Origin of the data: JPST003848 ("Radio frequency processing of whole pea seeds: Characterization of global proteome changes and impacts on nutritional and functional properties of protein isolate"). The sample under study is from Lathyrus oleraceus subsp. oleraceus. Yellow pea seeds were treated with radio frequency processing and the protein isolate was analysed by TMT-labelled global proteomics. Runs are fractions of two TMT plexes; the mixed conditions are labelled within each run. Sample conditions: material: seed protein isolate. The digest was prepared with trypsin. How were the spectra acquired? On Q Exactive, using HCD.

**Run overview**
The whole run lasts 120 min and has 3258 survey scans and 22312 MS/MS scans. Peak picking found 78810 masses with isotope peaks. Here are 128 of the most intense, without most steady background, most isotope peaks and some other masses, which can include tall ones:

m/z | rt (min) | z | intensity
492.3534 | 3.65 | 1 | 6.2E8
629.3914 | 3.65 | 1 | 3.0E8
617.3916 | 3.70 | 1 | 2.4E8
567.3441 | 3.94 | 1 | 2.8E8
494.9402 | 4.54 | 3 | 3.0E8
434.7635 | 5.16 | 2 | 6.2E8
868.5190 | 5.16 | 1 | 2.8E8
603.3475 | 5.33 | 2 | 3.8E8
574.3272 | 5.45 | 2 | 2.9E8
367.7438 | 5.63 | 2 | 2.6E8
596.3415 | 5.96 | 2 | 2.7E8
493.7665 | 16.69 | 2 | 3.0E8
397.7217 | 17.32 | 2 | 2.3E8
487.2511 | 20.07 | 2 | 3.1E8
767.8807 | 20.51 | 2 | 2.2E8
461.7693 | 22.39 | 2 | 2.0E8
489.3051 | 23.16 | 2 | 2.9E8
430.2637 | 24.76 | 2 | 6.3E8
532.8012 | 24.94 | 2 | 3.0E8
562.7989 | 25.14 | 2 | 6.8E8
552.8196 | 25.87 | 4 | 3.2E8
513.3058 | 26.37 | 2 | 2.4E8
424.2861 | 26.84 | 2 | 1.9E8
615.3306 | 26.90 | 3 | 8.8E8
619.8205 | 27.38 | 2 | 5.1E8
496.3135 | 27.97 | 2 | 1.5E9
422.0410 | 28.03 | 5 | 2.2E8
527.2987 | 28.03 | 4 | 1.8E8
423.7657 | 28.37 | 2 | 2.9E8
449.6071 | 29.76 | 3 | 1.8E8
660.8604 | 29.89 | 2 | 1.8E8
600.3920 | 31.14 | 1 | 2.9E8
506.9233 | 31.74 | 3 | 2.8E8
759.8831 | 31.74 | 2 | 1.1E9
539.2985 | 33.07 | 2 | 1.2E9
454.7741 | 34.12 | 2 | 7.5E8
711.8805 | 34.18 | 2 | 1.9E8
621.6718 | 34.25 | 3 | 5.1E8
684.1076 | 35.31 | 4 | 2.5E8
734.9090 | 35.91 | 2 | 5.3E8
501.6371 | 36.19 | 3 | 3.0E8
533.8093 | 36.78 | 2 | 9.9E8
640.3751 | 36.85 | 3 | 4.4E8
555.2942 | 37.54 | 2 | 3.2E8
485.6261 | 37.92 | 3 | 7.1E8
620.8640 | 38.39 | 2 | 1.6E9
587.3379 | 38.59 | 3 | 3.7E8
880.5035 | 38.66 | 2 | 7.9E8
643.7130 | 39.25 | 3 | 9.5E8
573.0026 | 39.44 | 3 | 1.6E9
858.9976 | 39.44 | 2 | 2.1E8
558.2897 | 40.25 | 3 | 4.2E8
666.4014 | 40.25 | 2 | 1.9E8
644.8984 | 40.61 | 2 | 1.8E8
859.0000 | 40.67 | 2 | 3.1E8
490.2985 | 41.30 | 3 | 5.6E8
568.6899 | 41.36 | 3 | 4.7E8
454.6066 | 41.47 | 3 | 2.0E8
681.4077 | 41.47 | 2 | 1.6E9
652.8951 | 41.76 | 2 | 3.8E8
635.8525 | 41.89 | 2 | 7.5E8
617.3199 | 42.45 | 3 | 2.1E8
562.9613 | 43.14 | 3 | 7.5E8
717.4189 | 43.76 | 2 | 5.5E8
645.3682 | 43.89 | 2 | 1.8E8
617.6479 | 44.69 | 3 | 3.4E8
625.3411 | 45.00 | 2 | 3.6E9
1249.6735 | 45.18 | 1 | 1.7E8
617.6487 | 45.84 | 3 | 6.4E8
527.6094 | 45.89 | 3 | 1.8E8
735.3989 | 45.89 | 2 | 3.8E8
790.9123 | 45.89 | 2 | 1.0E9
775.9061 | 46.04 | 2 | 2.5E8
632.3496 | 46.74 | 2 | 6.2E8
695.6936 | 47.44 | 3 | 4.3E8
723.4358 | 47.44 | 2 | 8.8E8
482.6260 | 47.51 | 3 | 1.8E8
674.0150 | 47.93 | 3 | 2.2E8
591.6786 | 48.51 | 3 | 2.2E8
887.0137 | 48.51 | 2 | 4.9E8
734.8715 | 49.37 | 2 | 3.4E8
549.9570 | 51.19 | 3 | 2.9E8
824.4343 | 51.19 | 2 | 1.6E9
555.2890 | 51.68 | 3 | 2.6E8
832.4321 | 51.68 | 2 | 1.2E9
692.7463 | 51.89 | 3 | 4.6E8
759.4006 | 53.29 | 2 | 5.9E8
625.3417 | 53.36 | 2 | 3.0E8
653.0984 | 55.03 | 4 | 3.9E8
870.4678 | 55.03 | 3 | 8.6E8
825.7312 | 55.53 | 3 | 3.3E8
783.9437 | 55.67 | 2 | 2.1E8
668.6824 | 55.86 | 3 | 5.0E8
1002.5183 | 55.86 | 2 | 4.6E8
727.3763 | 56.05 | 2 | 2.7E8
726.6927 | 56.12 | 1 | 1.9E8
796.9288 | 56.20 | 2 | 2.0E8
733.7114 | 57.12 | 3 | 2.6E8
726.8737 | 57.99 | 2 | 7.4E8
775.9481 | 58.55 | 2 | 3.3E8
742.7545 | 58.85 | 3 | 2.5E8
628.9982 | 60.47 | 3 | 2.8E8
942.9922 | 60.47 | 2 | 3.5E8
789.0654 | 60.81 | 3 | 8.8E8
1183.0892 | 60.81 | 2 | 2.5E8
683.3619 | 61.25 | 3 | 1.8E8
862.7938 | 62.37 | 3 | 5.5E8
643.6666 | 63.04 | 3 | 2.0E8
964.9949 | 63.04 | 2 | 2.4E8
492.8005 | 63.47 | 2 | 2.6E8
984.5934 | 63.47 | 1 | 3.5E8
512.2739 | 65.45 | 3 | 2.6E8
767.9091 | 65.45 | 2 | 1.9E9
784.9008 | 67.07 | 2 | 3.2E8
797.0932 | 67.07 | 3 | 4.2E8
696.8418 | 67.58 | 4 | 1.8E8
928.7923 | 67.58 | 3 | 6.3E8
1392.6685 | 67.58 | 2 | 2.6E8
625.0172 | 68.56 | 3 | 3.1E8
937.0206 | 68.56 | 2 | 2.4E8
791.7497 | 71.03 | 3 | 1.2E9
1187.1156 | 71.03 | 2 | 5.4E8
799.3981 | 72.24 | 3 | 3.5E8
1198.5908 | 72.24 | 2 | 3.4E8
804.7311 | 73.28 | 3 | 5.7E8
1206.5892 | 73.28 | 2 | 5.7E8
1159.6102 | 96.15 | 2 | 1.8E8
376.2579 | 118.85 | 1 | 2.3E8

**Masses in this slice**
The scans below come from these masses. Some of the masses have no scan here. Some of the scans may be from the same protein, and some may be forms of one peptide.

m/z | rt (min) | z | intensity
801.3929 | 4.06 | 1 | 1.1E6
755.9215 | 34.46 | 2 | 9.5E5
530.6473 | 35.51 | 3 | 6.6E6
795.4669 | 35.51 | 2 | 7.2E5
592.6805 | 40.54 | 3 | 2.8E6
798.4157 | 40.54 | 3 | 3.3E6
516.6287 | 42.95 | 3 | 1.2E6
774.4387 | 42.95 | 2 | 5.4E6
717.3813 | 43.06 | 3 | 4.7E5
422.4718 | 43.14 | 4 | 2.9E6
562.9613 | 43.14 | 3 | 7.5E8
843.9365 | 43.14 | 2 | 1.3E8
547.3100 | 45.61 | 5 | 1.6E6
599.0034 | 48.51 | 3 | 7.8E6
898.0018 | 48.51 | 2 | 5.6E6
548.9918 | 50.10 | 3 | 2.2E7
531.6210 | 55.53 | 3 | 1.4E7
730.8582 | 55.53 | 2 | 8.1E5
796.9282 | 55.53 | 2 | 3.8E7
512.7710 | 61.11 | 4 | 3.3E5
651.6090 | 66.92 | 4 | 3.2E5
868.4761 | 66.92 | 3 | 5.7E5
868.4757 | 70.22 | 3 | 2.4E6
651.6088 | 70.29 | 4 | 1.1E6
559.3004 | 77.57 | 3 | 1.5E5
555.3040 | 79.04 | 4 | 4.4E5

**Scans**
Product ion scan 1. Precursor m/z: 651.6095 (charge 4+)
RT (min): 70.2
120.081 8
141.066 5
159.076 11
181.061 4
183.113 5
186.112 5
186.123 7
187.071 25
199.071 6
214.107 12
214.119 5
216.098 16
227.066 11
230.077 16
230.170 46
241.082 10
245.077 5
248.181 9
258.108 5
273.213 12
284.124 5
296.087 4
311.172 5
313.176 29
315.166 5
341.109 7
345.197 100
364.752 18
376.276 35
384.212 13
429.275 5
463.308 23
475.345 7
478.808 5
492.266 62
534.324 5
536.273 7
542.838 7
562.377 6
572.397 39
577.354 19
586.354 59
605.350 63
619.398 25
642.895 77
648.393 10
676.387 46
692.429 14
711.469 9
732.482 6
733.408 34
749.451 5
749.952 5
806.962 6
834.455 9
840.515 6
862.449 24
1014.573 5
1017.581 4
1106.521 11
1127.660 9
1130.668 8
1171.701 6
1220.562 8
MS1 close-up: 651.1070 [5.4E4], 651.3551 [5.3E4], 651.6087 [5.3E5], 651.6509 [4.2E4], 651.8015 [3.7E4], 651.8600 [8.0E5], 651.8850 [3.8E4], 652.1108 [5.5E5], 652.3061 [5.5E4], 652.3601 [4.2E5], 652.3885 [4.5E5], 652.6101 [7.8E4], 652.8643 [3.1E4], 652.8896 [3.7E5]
ID: [TMT6plex]-N[Deamidated]FLAGEEDNVISQVERPVK[TMT6plex]
ID confidence: 99%
Peaks accounted for:
120.081	imm(F)
159.076	int(GE-28)
186.123	int(NV-28)
187.071	int(GE)
214.119	int(NV)
216.098	int(SQ)
227.066	int(ED-18)
230.077	int(DN)
230.170	intact tag
245.077	int(ED)
258.108	int(AGE)
315.166	int(SQV)
345.197	b1
364.752	y4^2
376.276	y1
429.275	y5^2
475.345	y2
478.808	y6^2
492.266	b2
534.324	y7-17^2
542.838	y7^2
572.397	y3
577.354	a3
586.354	y8^2
605.350	b3
642.895	y9^2
648.393	a4
676.387	b4
692.429	y10^2
711.469	y4-17
733.408	b5
749.451	y11^2
749.952	y11^2 iso1
806.962	y12^2
834.455	a6
840.515	y5-17
862.449	b6
1106.521	b8
1171.701	y8
1220.562	b9

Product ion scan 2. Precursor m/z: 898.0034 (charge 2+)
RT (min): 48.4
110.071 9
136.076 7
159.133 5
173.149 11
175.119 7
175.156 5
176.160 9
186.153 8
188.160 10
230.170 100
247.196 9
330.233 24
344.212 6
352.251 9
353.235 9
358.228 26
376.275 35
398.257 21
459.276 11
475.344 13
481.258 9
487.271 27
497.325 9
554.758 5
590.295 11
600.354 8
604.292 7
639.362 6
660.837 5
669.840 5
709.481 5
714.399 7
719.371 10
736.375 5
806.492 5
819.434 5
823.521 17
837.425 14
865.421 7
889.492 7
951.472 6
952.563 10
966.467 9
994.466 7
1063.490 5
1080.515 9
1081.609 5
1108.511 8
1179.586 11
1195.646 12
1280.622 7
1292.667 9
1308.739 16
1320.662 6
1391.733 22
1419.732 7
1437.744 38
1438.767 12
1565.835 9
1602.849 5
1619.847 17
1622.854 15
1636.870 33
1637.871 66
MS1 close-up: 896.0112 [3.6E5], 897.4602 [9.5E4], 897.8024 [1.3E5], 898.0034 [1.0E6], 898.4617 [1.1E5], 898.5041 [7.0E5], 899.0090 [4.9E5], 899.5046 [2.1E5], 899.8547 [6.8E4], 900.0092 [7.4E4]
ID: [TMT6plex]-QEINEENVIVK[TMT6plex] with a sodium ion in place of a proton (+21.982 Da) (unlocalised)
ID confidence: 90%
Peaks accounted for:
230.170	intact tag
330.233	a1
358.228	b1
376.275	y1
459.276	a2
475.344	y2
487.271	b2
600.354	b3
714.399	b4
837.425	a5
865.421	b5
889.492	parent-17^2
966.467	a6
994.466	b6
1080.515	a7
1081.609	y7
1108.511	b7
1195.646	y8
1292.667	a9
1308.739	y9
1320.662	b9
1391.733	a10
1419.732	b10

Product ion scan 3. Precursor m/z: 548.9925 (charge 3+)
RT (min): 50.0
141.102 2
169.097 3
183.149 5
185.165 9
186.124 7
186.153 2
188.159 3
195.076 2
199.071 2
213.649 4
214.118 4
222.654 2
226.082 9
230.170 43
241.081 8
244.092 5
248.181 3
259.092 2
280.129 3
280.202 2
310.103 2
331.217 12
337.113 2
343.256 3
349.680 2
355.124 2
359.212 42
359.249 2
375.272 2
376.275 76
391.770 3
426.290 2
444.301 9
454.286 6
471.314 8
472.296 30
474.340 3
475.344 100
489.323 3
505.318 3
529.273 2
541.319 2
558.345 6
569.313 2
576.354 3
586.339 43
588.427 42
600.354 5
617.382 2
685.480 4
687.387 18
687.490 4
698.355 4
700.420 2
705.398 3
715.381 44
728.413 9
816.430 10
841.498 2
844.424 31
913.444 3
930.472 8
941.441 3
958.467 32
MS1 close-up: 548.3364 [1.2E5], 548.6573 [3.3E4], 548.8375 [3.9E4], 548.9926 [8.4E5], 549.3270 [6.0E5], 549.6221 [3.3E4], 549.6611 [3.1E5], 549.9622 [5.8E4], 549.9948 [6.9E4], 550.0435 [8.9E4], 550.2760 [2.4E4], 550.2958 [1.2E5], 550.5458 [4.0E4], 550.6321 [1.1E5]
Against scan 2, the neutral mass is about 150.04 Da lighter. The peaks in common include scan 2's y1 and y2. Shifted by that mass: that scan's b5 to 715.381 (b4 here), b6 to 844.424 (b5 here), b7 to 958.467 (b6 here).
ID: [TMT6plex]-EINEENVIVK[TMT6plex]
ID confidence: 99%
Peaks accounted for:
186.124	int(NV-28)
214.118	int(NV)
226.082	int(NE-18)
230.170	intact tag
241.081	int(EE-18)
244.092	int(NE)
259.092	int(EE)
331.217	a1
359.212	b1
359.249	y1-17
376.275	y1
444.301	a2
454.286	b2-18
472.296	b2
475.344	y2
558.345	a3
569.313	b3-17
586.339	b3
588.427	y3
687.387	a4
687.490	y4
698.355	b4-17
715.381	b4
816.430	a5
844.424	b5
930.472	a6
941.441	b6-17
958.467	b6

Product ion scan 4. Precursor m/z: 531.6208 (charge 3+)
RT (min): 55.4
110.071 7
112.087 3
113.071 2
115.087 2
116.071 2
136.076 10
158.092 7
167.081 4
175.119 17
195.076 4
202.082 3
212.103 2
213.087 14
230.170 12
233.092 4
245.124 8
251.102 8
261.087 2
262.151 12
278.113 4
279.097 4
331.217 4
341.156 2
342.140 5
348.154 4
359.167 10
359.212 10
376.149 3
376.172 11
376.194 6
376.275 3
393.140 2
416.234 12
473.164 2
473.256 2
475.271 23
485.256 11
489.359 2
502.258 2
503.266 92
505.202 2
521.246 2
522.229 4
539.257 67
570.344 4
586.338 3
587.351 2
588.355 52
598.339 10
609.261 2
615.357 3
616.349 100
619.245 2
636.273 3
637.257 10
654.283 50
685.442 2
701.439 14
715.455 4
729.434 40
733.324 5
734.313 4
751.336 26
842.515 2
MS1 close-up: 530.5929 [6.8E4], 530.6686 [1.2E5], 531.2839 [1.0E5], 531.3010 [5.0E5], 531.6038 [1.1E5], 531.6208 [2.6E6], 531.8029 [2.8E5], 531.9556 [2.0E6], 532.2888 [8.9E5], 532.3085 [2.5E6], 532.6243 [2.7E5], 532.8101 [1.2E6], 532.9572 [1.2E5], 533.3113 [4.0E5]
ID: [TMT6plex]-EGSLLLPN[Deamidated]YNSR
ID confidence: 99%
Peaks accounted for:
112.087	imm(R-17)
136.076	imm(Y)
158.092	y1-17
175.119	y1
202.082	int(NS)
213.087	int(PN[Deamidated])
230.170	intact tag
245.124	y2-17
251.102	int(N[Deamidated]Y-28)
262.151	y2
278.113	int(YN)
279.097	int(N[Deamidated]Y)
331.217	a1
359.167	y3-17
359.212	b1
376.149	int(PN[Deamidated]Y)
376.172	y6^2
376.194	y3
393.140	int(N[Deamidated]YN)
416.234	b2
475.271	a3
485.256	b3-18
503.266	b3
521.246	y4-18
522.229	y4-17
539.257	y4
588.355	a4
598.339	b4-18
616.349	b4
636.273	y5-18
637.257	y5-17
654.283	y5
701.439	a5
729.434	b5
733.324	y6-18
734.313	y6-17
751.336	y6
842.515	b6

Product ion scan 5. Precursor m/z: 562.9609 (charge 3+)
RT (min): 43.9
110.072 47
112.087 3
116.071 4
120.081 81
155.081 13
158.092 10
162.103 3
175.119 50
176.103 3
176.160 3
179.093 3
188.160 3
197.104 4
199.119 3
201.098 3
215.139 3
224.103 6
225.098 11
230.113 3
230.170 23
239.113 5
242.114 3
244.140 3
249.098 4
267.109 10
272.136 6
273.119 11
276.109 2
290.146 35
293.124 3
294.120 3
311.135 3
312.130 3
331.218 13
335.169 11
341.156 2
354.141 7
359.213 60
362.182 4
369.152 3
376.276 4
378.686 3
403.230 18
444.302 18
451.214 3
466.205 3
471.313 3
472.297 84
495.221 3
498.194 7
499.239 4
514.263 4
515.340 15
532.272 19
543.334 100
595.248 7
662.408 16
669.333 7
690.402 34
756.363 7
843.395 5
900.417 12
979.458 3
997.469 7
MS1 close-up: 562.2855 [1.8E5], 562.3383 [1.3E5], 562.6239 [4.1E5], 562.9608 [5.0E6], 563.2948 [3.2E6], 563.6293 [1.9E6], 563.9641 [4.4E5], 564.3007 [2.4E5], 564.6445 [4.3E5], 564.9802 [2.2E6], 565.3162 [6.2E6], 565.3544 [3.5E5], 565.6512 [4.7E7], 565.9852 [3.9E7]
ID: [TMT6plex]-ELAFPGSSHEIDR
ID confidence: 99%
Peaks accounted for:
110.072	imm(H)
112.087	imm(R-17)
120.081	imm(F)
155.081	int(PG)
158.092	y1-17
175.119	y1
197.104	int(SH-28)
224.103	int(PGS-18)
225.098	int(SH)
230.170	intact tag
239.113	int(HE-28)
242.114	int(PGS)
249.098	int(HE-18)
267.109	int(HE)
272.136	y2-18
273.119	y2-17
290.146	y2
294.120	int(SSH-18)
312.130	int(SSH)
331.218	a1
335.169	y5^2
354.141	int(SHE)
359.213	b1
369.152	int(GSSH)
378.686	y6^2
403.230	y3
444.302	a2
466.205	int(PGSSH)
472.297	b2
495.221	int(HEID)
499.239	y9^2
514.263	y4-18
515.340	a3
532.272	y4
543.334	b3
595.248	int(PGSSHE)
662.408	a4
669.333	y5
690.402	b4
756.363	y6
843.395	y7
900.417	y8
979.458	y9-18
997.469	y9

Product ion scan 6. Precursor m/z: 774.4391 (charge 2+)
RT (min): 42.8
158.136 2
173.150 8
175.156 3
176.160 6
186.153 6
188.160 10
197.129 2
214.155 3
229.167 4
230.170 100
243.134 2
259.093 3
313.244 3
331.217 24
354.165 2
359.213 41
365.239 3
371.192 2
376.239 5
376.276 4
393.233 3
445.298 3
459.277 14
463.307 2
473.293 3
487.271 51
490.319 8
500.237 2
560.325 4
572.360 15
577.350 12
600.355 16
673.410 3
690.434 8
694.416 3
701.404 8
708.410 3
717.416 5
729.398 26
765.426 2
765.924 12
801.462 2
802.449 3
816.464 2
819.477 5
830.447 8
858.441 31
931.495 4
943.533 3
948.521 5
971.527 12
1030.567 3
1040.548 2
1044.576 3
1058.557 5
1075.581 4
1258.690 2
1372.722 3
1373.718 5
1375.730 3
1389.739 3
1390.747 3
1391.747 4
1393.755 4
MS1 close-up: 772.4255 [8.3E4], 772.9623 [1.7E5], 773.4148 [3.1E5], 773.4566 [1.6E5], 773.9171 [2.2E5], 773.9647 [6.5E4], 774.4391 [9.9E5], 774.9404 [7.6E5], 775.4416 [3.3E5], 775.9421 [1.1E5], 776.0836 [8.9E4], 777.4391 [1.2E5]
ID: [TMT6plex]-EQIEELSK[TMT6plex]N
ID confidence: 99%
Peaks accounted for:
230.170	intact tag
243.134	int(IE)
259.093	int(EE)
331.217	a1
359.213	b1
371.192	int(QIE)
445.298	int(SK[TMT6plex])
459.277	a2
473.293	y2-17
487.271	b2
490.319	y2
500.237	int(QIEE)
560.325	y3-17
572.360	a3
577.350	y3
600.355	b3
673.410	y4-17
690.434	y4
701.404	a4
708.410	b8^2
729.398	b4
765.426	parent-18^2
765.924	parent-17^2
801.462	y5-18
802.449	y5-17
819.477	y5
830.447	a5
858.441	b5
931.495	y6-17
943.533	a6
948.521	y6
971.527	b6
1030.567	a7
1040.548	b7-18
1044.576	y7-17
1058.557	b7

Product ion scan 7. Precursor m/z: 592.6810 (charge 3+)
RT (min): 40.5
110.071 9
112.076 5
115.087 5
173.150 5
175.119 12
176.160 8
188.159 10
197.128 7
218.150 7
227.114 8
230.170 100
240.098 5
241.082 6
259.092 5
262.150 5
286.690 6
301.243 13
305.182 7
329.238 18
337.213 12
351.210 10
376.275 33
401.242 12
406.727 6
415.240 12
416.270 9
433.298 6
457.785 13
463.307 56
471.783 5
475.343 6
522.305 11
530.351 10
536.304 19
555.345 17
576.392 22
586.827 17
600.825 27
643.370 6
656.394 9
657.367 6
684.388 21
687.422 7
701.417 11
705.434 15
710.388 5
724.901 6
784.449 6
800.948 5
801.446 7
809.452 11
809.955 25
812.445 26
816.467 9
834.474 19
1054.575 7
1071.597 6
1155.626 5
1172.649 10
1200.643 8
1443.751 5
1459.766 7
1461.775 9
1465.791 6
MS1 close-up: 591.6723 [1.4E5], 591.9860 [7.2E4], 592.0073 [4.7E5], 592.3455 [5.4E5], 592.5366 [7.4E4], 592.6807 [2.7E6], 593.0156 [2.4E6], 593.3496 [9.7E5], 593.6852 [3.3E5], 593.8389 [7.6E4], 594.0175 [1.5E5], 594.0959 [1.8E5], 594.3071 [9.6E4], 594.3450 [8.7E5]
ID: [TMT6plex]-VSREQIEELSK[TMT6plex]
ID confidence: 99%
Peaks accounted for:
230.170	intact tag
241.082	int(EE-18)
259.092	int(EE)
286.690	b3^2
301.243	a1
329.238	b1
351.210	b4^2
376.275	y1
406.727	b5-17^2
415.240	b5^2
416.270	b2
463.307	y2
471.783	b6^2
536.304	b7^2
555.345	b3-17
576.392	y3
600.825	b8^2
657.367	b9^2
684.388	b4-17
687.422	y4-18
701.417	b4
705.434	y4
812.445	b5-17
816.467	y5-18
834.474	y5
1054.575	b7-17
1071.597	b7
1172.649	a8
1200.643	b8

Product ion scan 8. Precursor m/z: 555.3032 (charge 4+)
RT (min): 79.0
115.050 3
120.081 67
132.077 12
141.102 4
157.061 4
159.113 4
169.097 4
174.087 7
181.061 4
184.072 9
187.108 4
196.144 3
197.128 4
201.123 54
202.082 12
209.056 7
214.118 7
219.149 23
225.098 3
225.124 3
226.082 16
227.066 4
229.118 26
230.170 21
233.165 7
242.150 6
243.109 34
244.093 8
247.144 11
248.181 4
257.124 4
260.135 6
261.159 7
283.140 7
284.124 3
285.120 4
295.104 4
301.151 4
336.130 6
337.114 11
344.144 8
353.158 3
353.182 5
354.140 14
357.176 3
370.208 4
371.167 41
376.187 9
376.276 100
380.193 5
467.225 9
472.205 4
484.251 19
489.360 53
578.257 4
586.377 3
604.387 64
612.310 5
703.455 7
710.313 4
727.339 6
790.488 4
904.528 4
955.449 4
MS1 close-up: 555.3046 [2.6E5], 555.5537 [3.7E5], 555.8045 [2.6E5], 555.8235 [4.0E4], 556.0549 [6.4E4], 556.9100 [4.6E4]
ID: NQQLQDLDLFVNSVDLK[TMT6plex]
ID confidence: 50%
Could also be: NQQLQDLDIFVNSVDIK[TMT6plex] (confidence 50%)
Peaks accounted for (top candidate):
120.081	imm(F)
159.113	int(SV-28)
169.097	int(SV-18)
174.087	int(NS-28)
184.072	int(NS-18)
187.108	int(SV)
201.123	int(DL-28)
202.082	int(NS)
214.118	int(VN)
219.149	int(FV-28)
225.098	b2-18
226.082	b2-17
229.118	int(DL)
230.170	intact tag
233.165	int(LF-28)
242.150	int(QL)
243.109	b2
244.093	int(QD)
247.144	int(FV)
257.124	int(QQ)
261.159	int(LF)
283.140	int(VNS-18)
301.151	int(VNS)
344.144	int(DLD)
353.158	b3-18
354.140	b3-17
357.176	int(LQD)
370.208	int(QQL)
371.167	b3
376.187	int(DLF)
376.276	y1
467.225	b4-17
472.205	int(QDLD)
484.251	b4
489.360	y2
586.377	y3-18
604.387	y3
612.310	b5
703.455	y4
710.313	b6-17
727.339	b6
790.488	y5
904.528	y6
955.449	b8

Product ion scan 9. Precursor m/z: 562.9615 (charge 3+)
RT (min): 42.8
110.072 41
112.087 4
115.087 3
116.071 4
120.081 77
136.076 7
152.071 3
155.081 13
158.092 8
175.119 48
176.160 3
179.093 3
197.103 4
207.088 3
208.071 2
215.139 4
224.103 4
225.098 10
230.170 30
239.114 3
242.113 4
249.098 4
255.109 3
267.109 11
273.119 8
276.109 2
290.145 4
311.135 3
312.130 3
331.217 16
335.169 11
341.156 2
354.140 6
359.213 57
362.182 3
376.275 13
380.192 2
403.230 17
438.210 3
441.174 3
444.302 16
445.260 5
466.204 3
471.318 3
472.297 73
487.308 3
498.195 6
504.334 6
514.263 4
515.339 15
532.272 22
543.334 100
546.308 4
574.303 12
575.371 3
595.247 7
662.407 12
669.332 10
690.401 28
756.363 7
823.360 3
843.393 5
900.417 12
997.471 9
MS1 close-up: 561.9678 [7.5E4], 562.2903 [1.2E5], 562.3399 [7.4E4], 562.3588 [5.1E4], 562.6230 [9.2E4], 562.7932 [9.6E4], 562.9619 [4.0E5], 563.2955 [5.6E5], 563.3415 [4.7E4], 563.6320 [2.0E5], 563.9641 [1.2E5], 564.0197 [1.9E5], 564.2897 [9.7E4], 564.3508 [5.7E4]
Same precursor as scan 5. Shared peaks include scan 5's y3, y4, y5, y5^2, y6, y7, y8 and y9.
ID: [TMT6plex]-ELAFPGSSHEIDR
ID confidence: 99%
Peaks accounted for:
110.072	imm(H)
112.087	imm(R-17)
120.081	imm(F)
155.081	int(PG)
158.092	y1-17
175.119	y1
197.103	int(SH-28)
207.088	int(SH-18)
224.103	int(PGS-18)
225.098	int(SH)
230.170	intact tag
239.114	int(HE-28)
242.113	int(PGS)
249.098	int(HE-18)
267.109	int(HE)
273.119	y2-17
290.145	y2
312.130	int(SSH)
331.217	a1
335.169	y5^2
354.140	int(SHE)
359.213	b1
362.182	int(HEI-18)
380.192	int(HEI)
403.230	y3
441.174	int(SSHE)
444.302	a2
466.204	int(PGSSH)
472.297	b2
514.263	y4-18
515.339	a3
532.272	y4
543.334	b3
595.247	int(PGSSHE)
662.407	a4
669.332	y5
690.401	b4
756.363	y6
843.393	y7
900.417	y8
997.471	y9

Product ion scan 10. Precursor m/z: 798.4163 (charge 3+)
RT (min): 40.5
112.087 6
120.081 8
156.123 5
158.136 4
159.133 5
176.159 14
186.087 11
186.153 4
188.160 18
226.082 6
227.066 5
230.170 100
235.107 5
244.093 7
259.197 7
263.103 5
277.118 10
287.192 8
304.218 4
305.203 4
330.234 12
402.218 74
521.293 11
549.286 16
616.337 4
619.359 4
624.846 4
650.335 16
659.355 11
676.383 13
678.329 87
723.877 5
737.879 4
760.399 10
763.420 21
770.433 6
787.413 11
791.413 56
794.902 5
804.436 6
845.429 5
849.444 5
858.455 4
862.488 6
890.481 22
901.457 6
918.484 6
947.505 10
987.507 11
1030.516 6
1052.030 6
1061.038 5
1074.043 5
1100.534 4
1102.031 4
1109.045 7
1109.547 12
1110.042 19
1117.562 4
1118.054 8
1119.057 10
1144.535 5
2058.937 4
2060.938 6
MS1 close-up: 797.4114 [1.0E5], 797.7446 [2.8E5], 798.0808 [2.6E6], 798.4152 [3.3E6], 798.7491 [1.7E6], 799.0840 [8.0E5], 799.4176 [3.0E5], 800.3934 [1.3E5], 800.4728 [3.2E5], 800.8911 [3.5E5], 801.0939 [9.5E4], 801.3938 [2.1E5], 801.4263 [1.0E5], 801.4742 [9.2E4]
ID: [TMT6plex]-GDFELVGQRNENQGK[TMT6plex]EN at M+1
ID confidence: 99%
Peaks accounted for:
112.087	imm(R-17)
120.081	imm(F)
186.087	int(GQ)
230.170	intact tag
235.107	int(DF-28)
244.093	y2-18
259.197	a1
263.103	int(DF)
277.118	int(FE)
287.192	b1
402.218	b2
521.293	a3
549.286	b3
616.337	b9^2
619.359	y3
650.335	y9-18^2
659.355	y4-17
676.383	y4
678.329	b4
737.879	b11^2
763.420	a5
787.413	y5-17
791.413	b5
794.902	b12^2
804.436	y5
849.444	y13-17^2
862.488	a6
890.481	b6
901.457	y6-17
918.484	y6
947.505	b7
1144.535	y8-17

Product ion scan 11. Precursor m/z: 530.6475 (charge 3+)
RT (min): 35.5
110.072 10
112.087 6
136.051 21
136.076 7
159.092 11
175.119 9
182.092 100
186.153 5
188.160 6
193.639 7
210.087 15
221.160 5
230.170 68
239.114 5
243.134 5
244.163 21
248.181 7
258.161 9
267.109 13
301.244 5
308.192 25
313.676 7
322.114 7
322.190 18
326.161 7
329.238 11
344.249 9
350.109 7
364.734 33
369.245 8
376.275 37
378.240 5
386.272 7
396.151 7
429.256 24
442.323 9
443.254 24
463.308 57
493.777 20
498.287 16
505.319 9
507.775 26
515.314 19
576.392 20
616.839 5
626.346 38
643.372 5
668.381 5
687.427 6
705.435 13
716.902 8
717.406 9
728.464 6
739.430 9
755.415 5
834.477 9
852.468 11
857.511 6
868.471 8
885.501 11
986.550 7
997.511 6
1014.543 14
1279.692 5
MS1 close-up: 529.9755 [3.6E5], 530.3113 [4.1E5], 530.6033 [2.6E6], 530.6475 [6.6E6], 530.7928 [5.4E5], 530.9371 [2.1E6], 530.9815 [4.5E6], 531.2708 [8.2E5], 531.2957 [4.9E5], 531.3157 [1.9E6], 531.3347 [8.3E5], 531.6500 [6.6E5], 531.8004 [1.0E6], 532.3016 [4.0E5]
Against scan 7, this peptide measures about 186.10 Da lighter. Recurring here: that scan's y1, y2, y3, y4 and y5. Moved by the same mass, divided by the ion's charge: scan 7's b3^2 to 193.639 (b1^2 here), b4 to 515.314 (b2 here), b4^2 to 258.161 (b2^2 here), b5^2 to 322.190 (b3^2 here), b7 to 885.501 (b5 here).
ID: [TMT6plex]-REQIEELSK[TMT6plex]
ID confidence: 99%
Peaks accounted for:
112.087	imm(R-17)
193.639	b1^2
230.170	intact tag
258.161	b2^2
313.676	b3-17^2
322.190	b3^2
376.275	y1
386.272	b1
443.254	b5^2
463.308	y2
498.287	b2-17
507.775	b6^2
515.314	b2
576.392	y3
626.346	b3-17
643.372	b3
687.427	y4-18
705.435	y4
739.430	b4-17
834.477	y5
868.471	b5-17
885.501	b5
986.550	a6
997.511	b6-17
1014.543	b6

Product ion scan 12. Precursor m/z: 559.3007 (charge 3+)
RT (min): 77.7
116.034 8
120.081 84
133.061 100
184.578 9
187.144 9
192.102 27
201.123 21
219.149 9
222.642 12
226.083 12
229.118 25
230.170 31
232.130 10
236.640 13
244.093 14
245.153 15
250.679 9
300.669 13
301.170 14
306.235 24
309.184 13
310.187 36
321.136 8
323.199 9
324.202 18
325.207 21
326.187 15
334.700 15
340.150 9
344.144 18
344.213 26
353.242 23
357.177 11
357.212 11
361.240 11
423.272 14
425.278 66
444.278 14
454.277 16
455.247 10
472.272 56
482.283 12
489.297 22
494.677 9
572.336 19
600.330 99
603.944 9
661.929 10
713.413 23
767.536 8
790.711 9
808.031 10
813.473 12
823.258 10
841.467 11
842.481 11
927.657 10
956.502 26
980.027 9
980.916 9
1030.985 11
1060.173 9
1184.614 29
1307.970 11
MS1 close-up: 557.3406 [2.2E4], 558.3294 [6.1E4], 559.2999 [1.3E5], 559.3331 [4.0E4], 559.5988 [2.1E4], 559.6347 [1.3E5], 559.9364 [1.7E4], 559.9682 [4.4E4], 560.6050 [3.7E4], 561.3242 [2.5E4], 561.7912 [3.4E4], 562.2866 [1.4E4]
ID: [TMT6plex]-NQQLQDLDLFVN
ID confidence: 50%
Could also be: [TMT6plex]-NQQLQDLDIFVN (confidence 50%)
Peaks accounted for (top candidate):
116.034	y1-17
120.081	imm(F)
133.061	y1
201.123	int(DL-28)
229.118	int(DL)
230.170	intact tag
232.130	y2
244.093	int(QD)
344.144	int(DLD)
344.213	b1
357.177	int(LQD)
444.278	a2
455.247	b2-17
472.272	b2
572.336	a3
600.330	b3
713.413	b4
813.473	a5
841.467	b5
956.502	b6
1184.614	b8

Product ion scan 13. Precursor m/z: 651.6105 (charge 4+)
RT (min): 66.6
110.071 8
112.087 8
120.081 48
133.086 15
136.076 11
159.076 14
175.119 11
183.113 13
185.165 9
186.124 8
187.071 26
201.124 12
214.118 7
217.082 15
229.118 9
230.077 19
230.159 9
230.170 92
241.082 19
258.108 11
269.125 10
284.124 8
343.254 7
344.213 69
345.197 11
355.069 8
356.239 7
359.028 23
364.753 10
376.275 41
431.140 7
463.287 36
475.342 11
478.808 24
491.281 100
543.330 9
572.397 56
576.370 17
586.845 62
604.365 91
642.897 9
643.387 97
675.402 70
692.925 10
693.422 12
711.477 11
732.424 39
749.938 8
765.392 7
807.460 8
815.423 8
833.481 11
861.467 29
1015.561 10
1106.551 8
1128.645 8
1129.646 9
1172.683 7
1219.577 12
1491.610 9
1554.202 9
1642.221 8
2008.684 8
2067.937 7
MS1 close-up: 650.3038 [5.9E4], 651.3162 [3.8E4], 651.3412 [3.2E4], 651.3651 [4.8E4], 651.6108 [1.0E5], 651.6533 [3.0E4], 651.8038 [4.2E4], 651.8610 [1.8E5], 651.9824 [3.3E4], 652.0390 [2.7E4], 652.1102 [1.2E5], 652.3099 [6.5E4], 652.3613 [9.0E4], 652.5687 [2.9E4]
The same precursor as scan 1, but 4 min earlier. A modification may sit on another residue here, which would move the fragments between the two sites. Recurring here: scan 1's y1, y2, y3, y4^2 and y6^2.
ID: [TMT6plex]-NFLAGEEDNVISQ[Deamidated]VERPVK[TMT6plex]
ID confidence: 99%
Peaks accounted for:
112.087	imm(R-17)
120.081	imm(F)
159.076	int(GE-28)
183.113	int(IS-18)
186.124	int(NV-28)
187.071	int(GE)
201.124	int(IS)
214.118	int(NV)
217.082	int(SQ[Deamidated])
229.118	int(Q[Deamidated]V)
230.077	int(DN)
230.170	intact tag
258.108	int(AGE)
344.213	b1
356.239	y4-17^2
364.753	y4^2
376.275	y1
431.140	int(GEED)
463.287	a2
475.342	y2
478.808	y6^2
491.281	b2
543.330	y7^2
572.397	y3
576.370	a3
586.845	y8^2
604.365	b3
643.387	y9^2
675.402	b4
692.925	y10^2
693.422	y10^2 iso1
711.477	y4-17
732.424	b5
749.938	y11^2
807.460	y12^2
861.467	b6
1172.683	y8
1219.577	b9

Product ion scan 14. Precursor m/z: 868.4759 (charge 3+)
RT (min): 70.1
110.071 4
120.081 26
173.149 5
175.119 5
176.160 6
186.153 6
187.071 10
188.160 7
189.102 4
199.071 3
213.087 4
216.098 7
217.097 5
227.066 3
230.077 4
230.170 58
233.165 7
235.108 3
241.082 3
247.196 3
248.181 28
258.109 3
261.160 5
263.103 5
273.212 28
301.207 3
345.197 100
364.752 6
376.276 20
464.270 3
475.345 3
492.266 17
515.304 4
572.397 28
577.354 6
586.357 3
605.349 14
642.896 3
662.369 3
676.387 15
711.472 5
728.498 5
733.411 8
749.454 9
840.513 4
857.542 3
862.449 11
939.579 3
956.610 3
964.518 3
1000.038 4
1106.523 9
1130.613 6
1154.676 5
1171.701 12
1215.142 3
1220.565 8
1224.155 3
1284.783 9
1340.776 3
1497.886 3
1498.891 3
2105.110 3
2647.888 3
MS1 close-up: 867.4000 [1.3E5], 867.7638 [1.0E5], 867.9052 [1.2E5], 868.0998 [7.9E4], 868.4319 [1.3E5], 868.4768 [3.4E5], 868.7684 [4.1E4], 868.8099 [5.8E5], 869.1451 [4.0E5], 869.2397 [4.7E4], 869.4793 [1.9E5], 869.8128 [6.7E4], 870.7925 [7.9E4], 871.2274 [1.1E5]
Same neutral mass as scan 1, at another charge and at about the same time. Recurring here: scan 1's y1, y2, y3, y4^2, y8, y8^2, y9^2 and y11^2.
ID: [TMT6plex]-N[Deamidated]FLAGEEDNVISQVERPVK[TMT6plex]
ID confidence: 99%
Peaks accounted for:
120.081	imm(F)
187.071	int(GE)
216.098	int(SQ)
230.077	int(DN)
230.170	intact tag
233.165	int(FL-28)
258.109	int(AGE)
261.160	int(FL)
345.197	b1
364.752	y4^2
376.276	y1
464.270	a2
475.345	y2
492.266	b2
572.397	y3
577.354	a3
586.357	y8^2
605.349	b3
642.896	y9^2
676.387	b4
711.472	y4-17
728.498	y4
733.411	b5
749.454	y11^2
840.513	y5-17
857.542	y5
862.449	b6
939.579	y6-17
956.610	y6
964.518	y15^2
1000.038	y16^2
1106.523	b8
1154.676	y8-17
1171.701	y8
1220.565	b9
1284.783	y9
1497.886	y11
1498.891	y11 iso1

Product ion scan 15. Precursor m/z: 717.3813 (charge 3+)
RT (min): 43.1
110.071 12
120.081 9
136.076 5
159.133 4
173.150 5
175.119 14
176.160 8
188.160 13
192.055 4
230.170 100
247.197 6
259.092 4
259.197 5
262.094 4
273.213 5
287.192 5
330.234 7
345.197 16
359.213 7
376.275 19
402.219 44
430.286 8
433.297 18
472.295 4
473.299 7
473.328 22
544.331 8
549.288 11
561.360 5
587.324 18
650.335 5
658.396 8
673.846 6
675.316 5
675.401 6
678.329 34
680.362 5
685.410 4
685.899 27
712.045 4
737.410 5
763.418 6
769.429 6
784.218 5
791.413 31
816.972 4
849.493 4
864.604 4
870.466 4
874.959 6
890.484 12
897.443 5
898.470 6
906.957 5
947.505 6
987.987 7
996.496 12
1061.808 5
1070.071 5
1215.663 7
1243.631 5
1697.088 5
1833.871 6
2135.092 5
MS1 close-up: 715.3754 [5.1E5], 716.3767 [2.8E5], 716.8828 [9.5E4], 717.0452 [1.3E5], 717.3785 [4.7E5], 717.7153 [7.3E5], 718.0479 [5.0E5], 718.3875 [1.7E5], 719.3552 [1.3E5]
ID: [TMT6plex]-GDFELVGQRN[Deamidated]ENQGK[TMT6plex]
ID confidence: 80%
Could also be: [TMT6plex]-GDFELVGQ[Deamidated]RNENQGK[TMT6plex] (confidence 20%)
Peaks accounted for (top candidate):
120.081	imm(F)
230.170	intact tag
259.197	a1
287.192	b1
376.275	y1
402.219	b2
433.297	y2
544.331	y3-17
549.288	b3
561.360	y3
650.335	a4
673.846	b10^2
675.401	y4
678.329	b4
680.362	y10^2
763.418	a5
791.413	b5
874.959	y13^2
890.484	b6
947.505	b7
1243.631	y9-17

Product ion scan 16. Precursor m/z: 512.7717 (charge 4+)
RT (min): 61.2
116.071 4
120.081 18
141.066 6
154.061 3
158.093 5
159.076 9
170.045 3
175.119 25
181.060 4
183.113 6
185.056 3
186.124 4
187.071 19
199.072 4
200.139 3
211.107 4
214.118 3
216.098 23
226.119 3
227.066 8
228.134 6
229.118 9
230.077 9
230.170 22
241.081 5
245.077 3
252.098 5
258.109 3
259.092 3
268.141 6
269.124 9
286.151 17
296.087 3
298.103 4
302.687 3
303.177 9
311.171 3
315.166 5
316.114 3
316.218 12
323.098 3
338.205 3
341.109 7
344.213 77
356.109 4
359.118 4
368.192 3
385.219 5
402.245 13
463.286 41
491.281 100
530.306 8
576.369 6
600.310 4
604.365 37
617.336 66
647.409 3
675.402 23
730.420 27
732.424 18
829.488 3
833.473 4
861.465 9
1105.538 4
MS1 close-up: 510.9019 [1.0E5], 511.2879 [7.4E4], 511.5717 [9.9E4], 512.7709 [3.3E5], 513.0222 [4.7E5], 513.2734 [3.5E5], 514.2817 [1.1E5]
ID: [TMT6plex]-NFLAGEEDNVISQVQR
ID confidence: 99%
Peaks accounted for:
120.081	imm(F)
158.093	y1-17
159.076	int(GE-28)
175.119	y1
186.124	int(NV-28)
187.071	int(GE)
200.139	int(QV-28)
214.118	int(NV)
216.098	int(SQ)
227.066	int(ED-18)
228.134	int(QV)
230.077	int(DN)
230.170	intact tag
241.081	int(EE-18)
245.077	int(ED)
258.109	int(AGE)
259.092	int(EE)
286.151	y2-17
298.103	int(GEE-18)
303.177	y2
315.166	int(SQV)
316.114	int(GEE)
316.218	a1
341.109	int(EDN-18)
344.213	b1
359.118	int(EDN)
385.219	y3-17
402.245	y3
463.286	a2
491.281	b2
530.306	y4
576.369	a3
600.310	y5-17
604.365	b3
617.336	y5
647.409	a4
675.402	b4
730.420	y6
732.424	b5
829.488	y7
833.473	a6
861.465	b6
1105.538	b8

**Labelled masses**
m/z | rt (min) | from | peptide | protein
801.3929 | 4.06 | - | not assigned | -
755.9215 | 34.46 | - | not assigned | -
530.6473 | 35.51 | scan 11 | [TMT6plex]-REQIEELSK[TMT6plex] | vc-2
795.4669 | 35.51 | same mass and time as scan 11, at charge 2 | [TMT6plex]-REQIEELSK[TMT6plex] | vc-2
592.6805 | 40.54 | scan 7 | [TMT6plex]-VSREQIEELSK[TMT6plex] | vc-2
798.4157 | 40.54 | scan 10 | [TMT6plex]-GDFELVGQRNENQGK[TMT6plex]EN at M+1 | vc-2
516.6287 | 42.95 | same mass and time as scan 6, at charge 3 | [TMT6plex]-EQIEELSK[TMT6plex]N | vc-2
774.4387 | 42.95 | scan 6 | [TMT6plex]-EQIEELSK[TMT6plex]N | vc-2
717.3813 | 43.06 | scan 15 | [TMT6plex]-GDFELVGQRN[Deamidated]ENQGK[TMT6plex] (site uncertain) | vc-2
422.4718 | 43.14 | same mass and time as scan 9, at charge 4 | [TMT6plex]-ELAFPGSSHEIDR | vc-2
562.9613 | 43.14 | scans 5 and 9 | [TMT6plex]-ELAFPGSSHEIDR | vc-2
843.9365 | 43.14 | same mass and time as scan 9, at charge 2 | [TMT6plex]-ELAFPGSSHEIDR | vc-2
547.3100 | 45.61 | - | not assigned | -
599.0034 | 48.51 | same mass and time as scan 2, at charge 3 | [TMT6plex]-QEINEENVIVK[TMT6plex] plus a sodium ion in place of a proton (+21.982 Da), site not determined | vc-2
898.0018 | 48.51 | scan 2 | [TMT6plex]-QEINEENVIVK[TMT6plex] + a sodium ion in place of a proton (+21.982 Da) (site open) | vc-2
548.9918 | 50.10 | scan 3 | [TMT6plex]-EINEENVIVK[TMT6plex] | vc-2
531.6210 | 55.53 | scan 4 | [TMT6plex]-EGSLLLPN[Deamidated]YNSR | vc-2
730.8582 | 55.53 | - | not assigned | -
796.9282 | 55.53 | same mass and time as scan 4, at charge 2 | [TMT6plex]-EGSLLLPN[Deamidated]YNSR | vc-2
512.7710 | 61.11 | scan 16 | [TMT6plex]-NFLAGEEDNVISQVQR | vc-2
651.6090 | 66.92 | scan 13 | [TMT6plex]-NFLAGEEDNVISQ[Deamidated]VERPVK[TMT6plex] | vc-2 (or a close relative)
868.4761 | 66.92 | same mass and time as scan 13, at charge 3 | [TMT6plex]-NFLAGEEDNVISQ[Deamidated]VERPVK[TMT6plex] | vc-2 (or a close relative)
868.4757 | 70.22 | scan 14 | [TMT6plex]-N[Deamidated]FLAGEEDNVISQVERPVK[TMT6plex] | vc-2 (or a close relative)
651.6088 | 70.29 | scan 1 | [TMT6plex]-N[Deamidated]FLAGEEDNVISQVERPVK[TMT6plex] | vc-2 (or a close relative)
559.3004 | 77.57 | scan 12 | [TMT6plex]-NQQLQDLDLFVN (I or L uncertain) | vc-2
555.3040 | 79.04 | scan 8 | NQQLQDLDLFVNSVDLK[TMT6plex] (I or L uncertain) | vc-2

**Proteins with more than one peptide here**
- Scans 1, 2, 3, 4, 5, 6, 7, 8, 9, 10, 11, 12, 13, 14, 15 and 16: 13 peptides of Vicilin 47k (vc-2, D3VNE2). These scans cover residues 212-234, 274-302, 314-330 and 388-419 of its 438 residues. 1 of the peptides could also come from a close relative.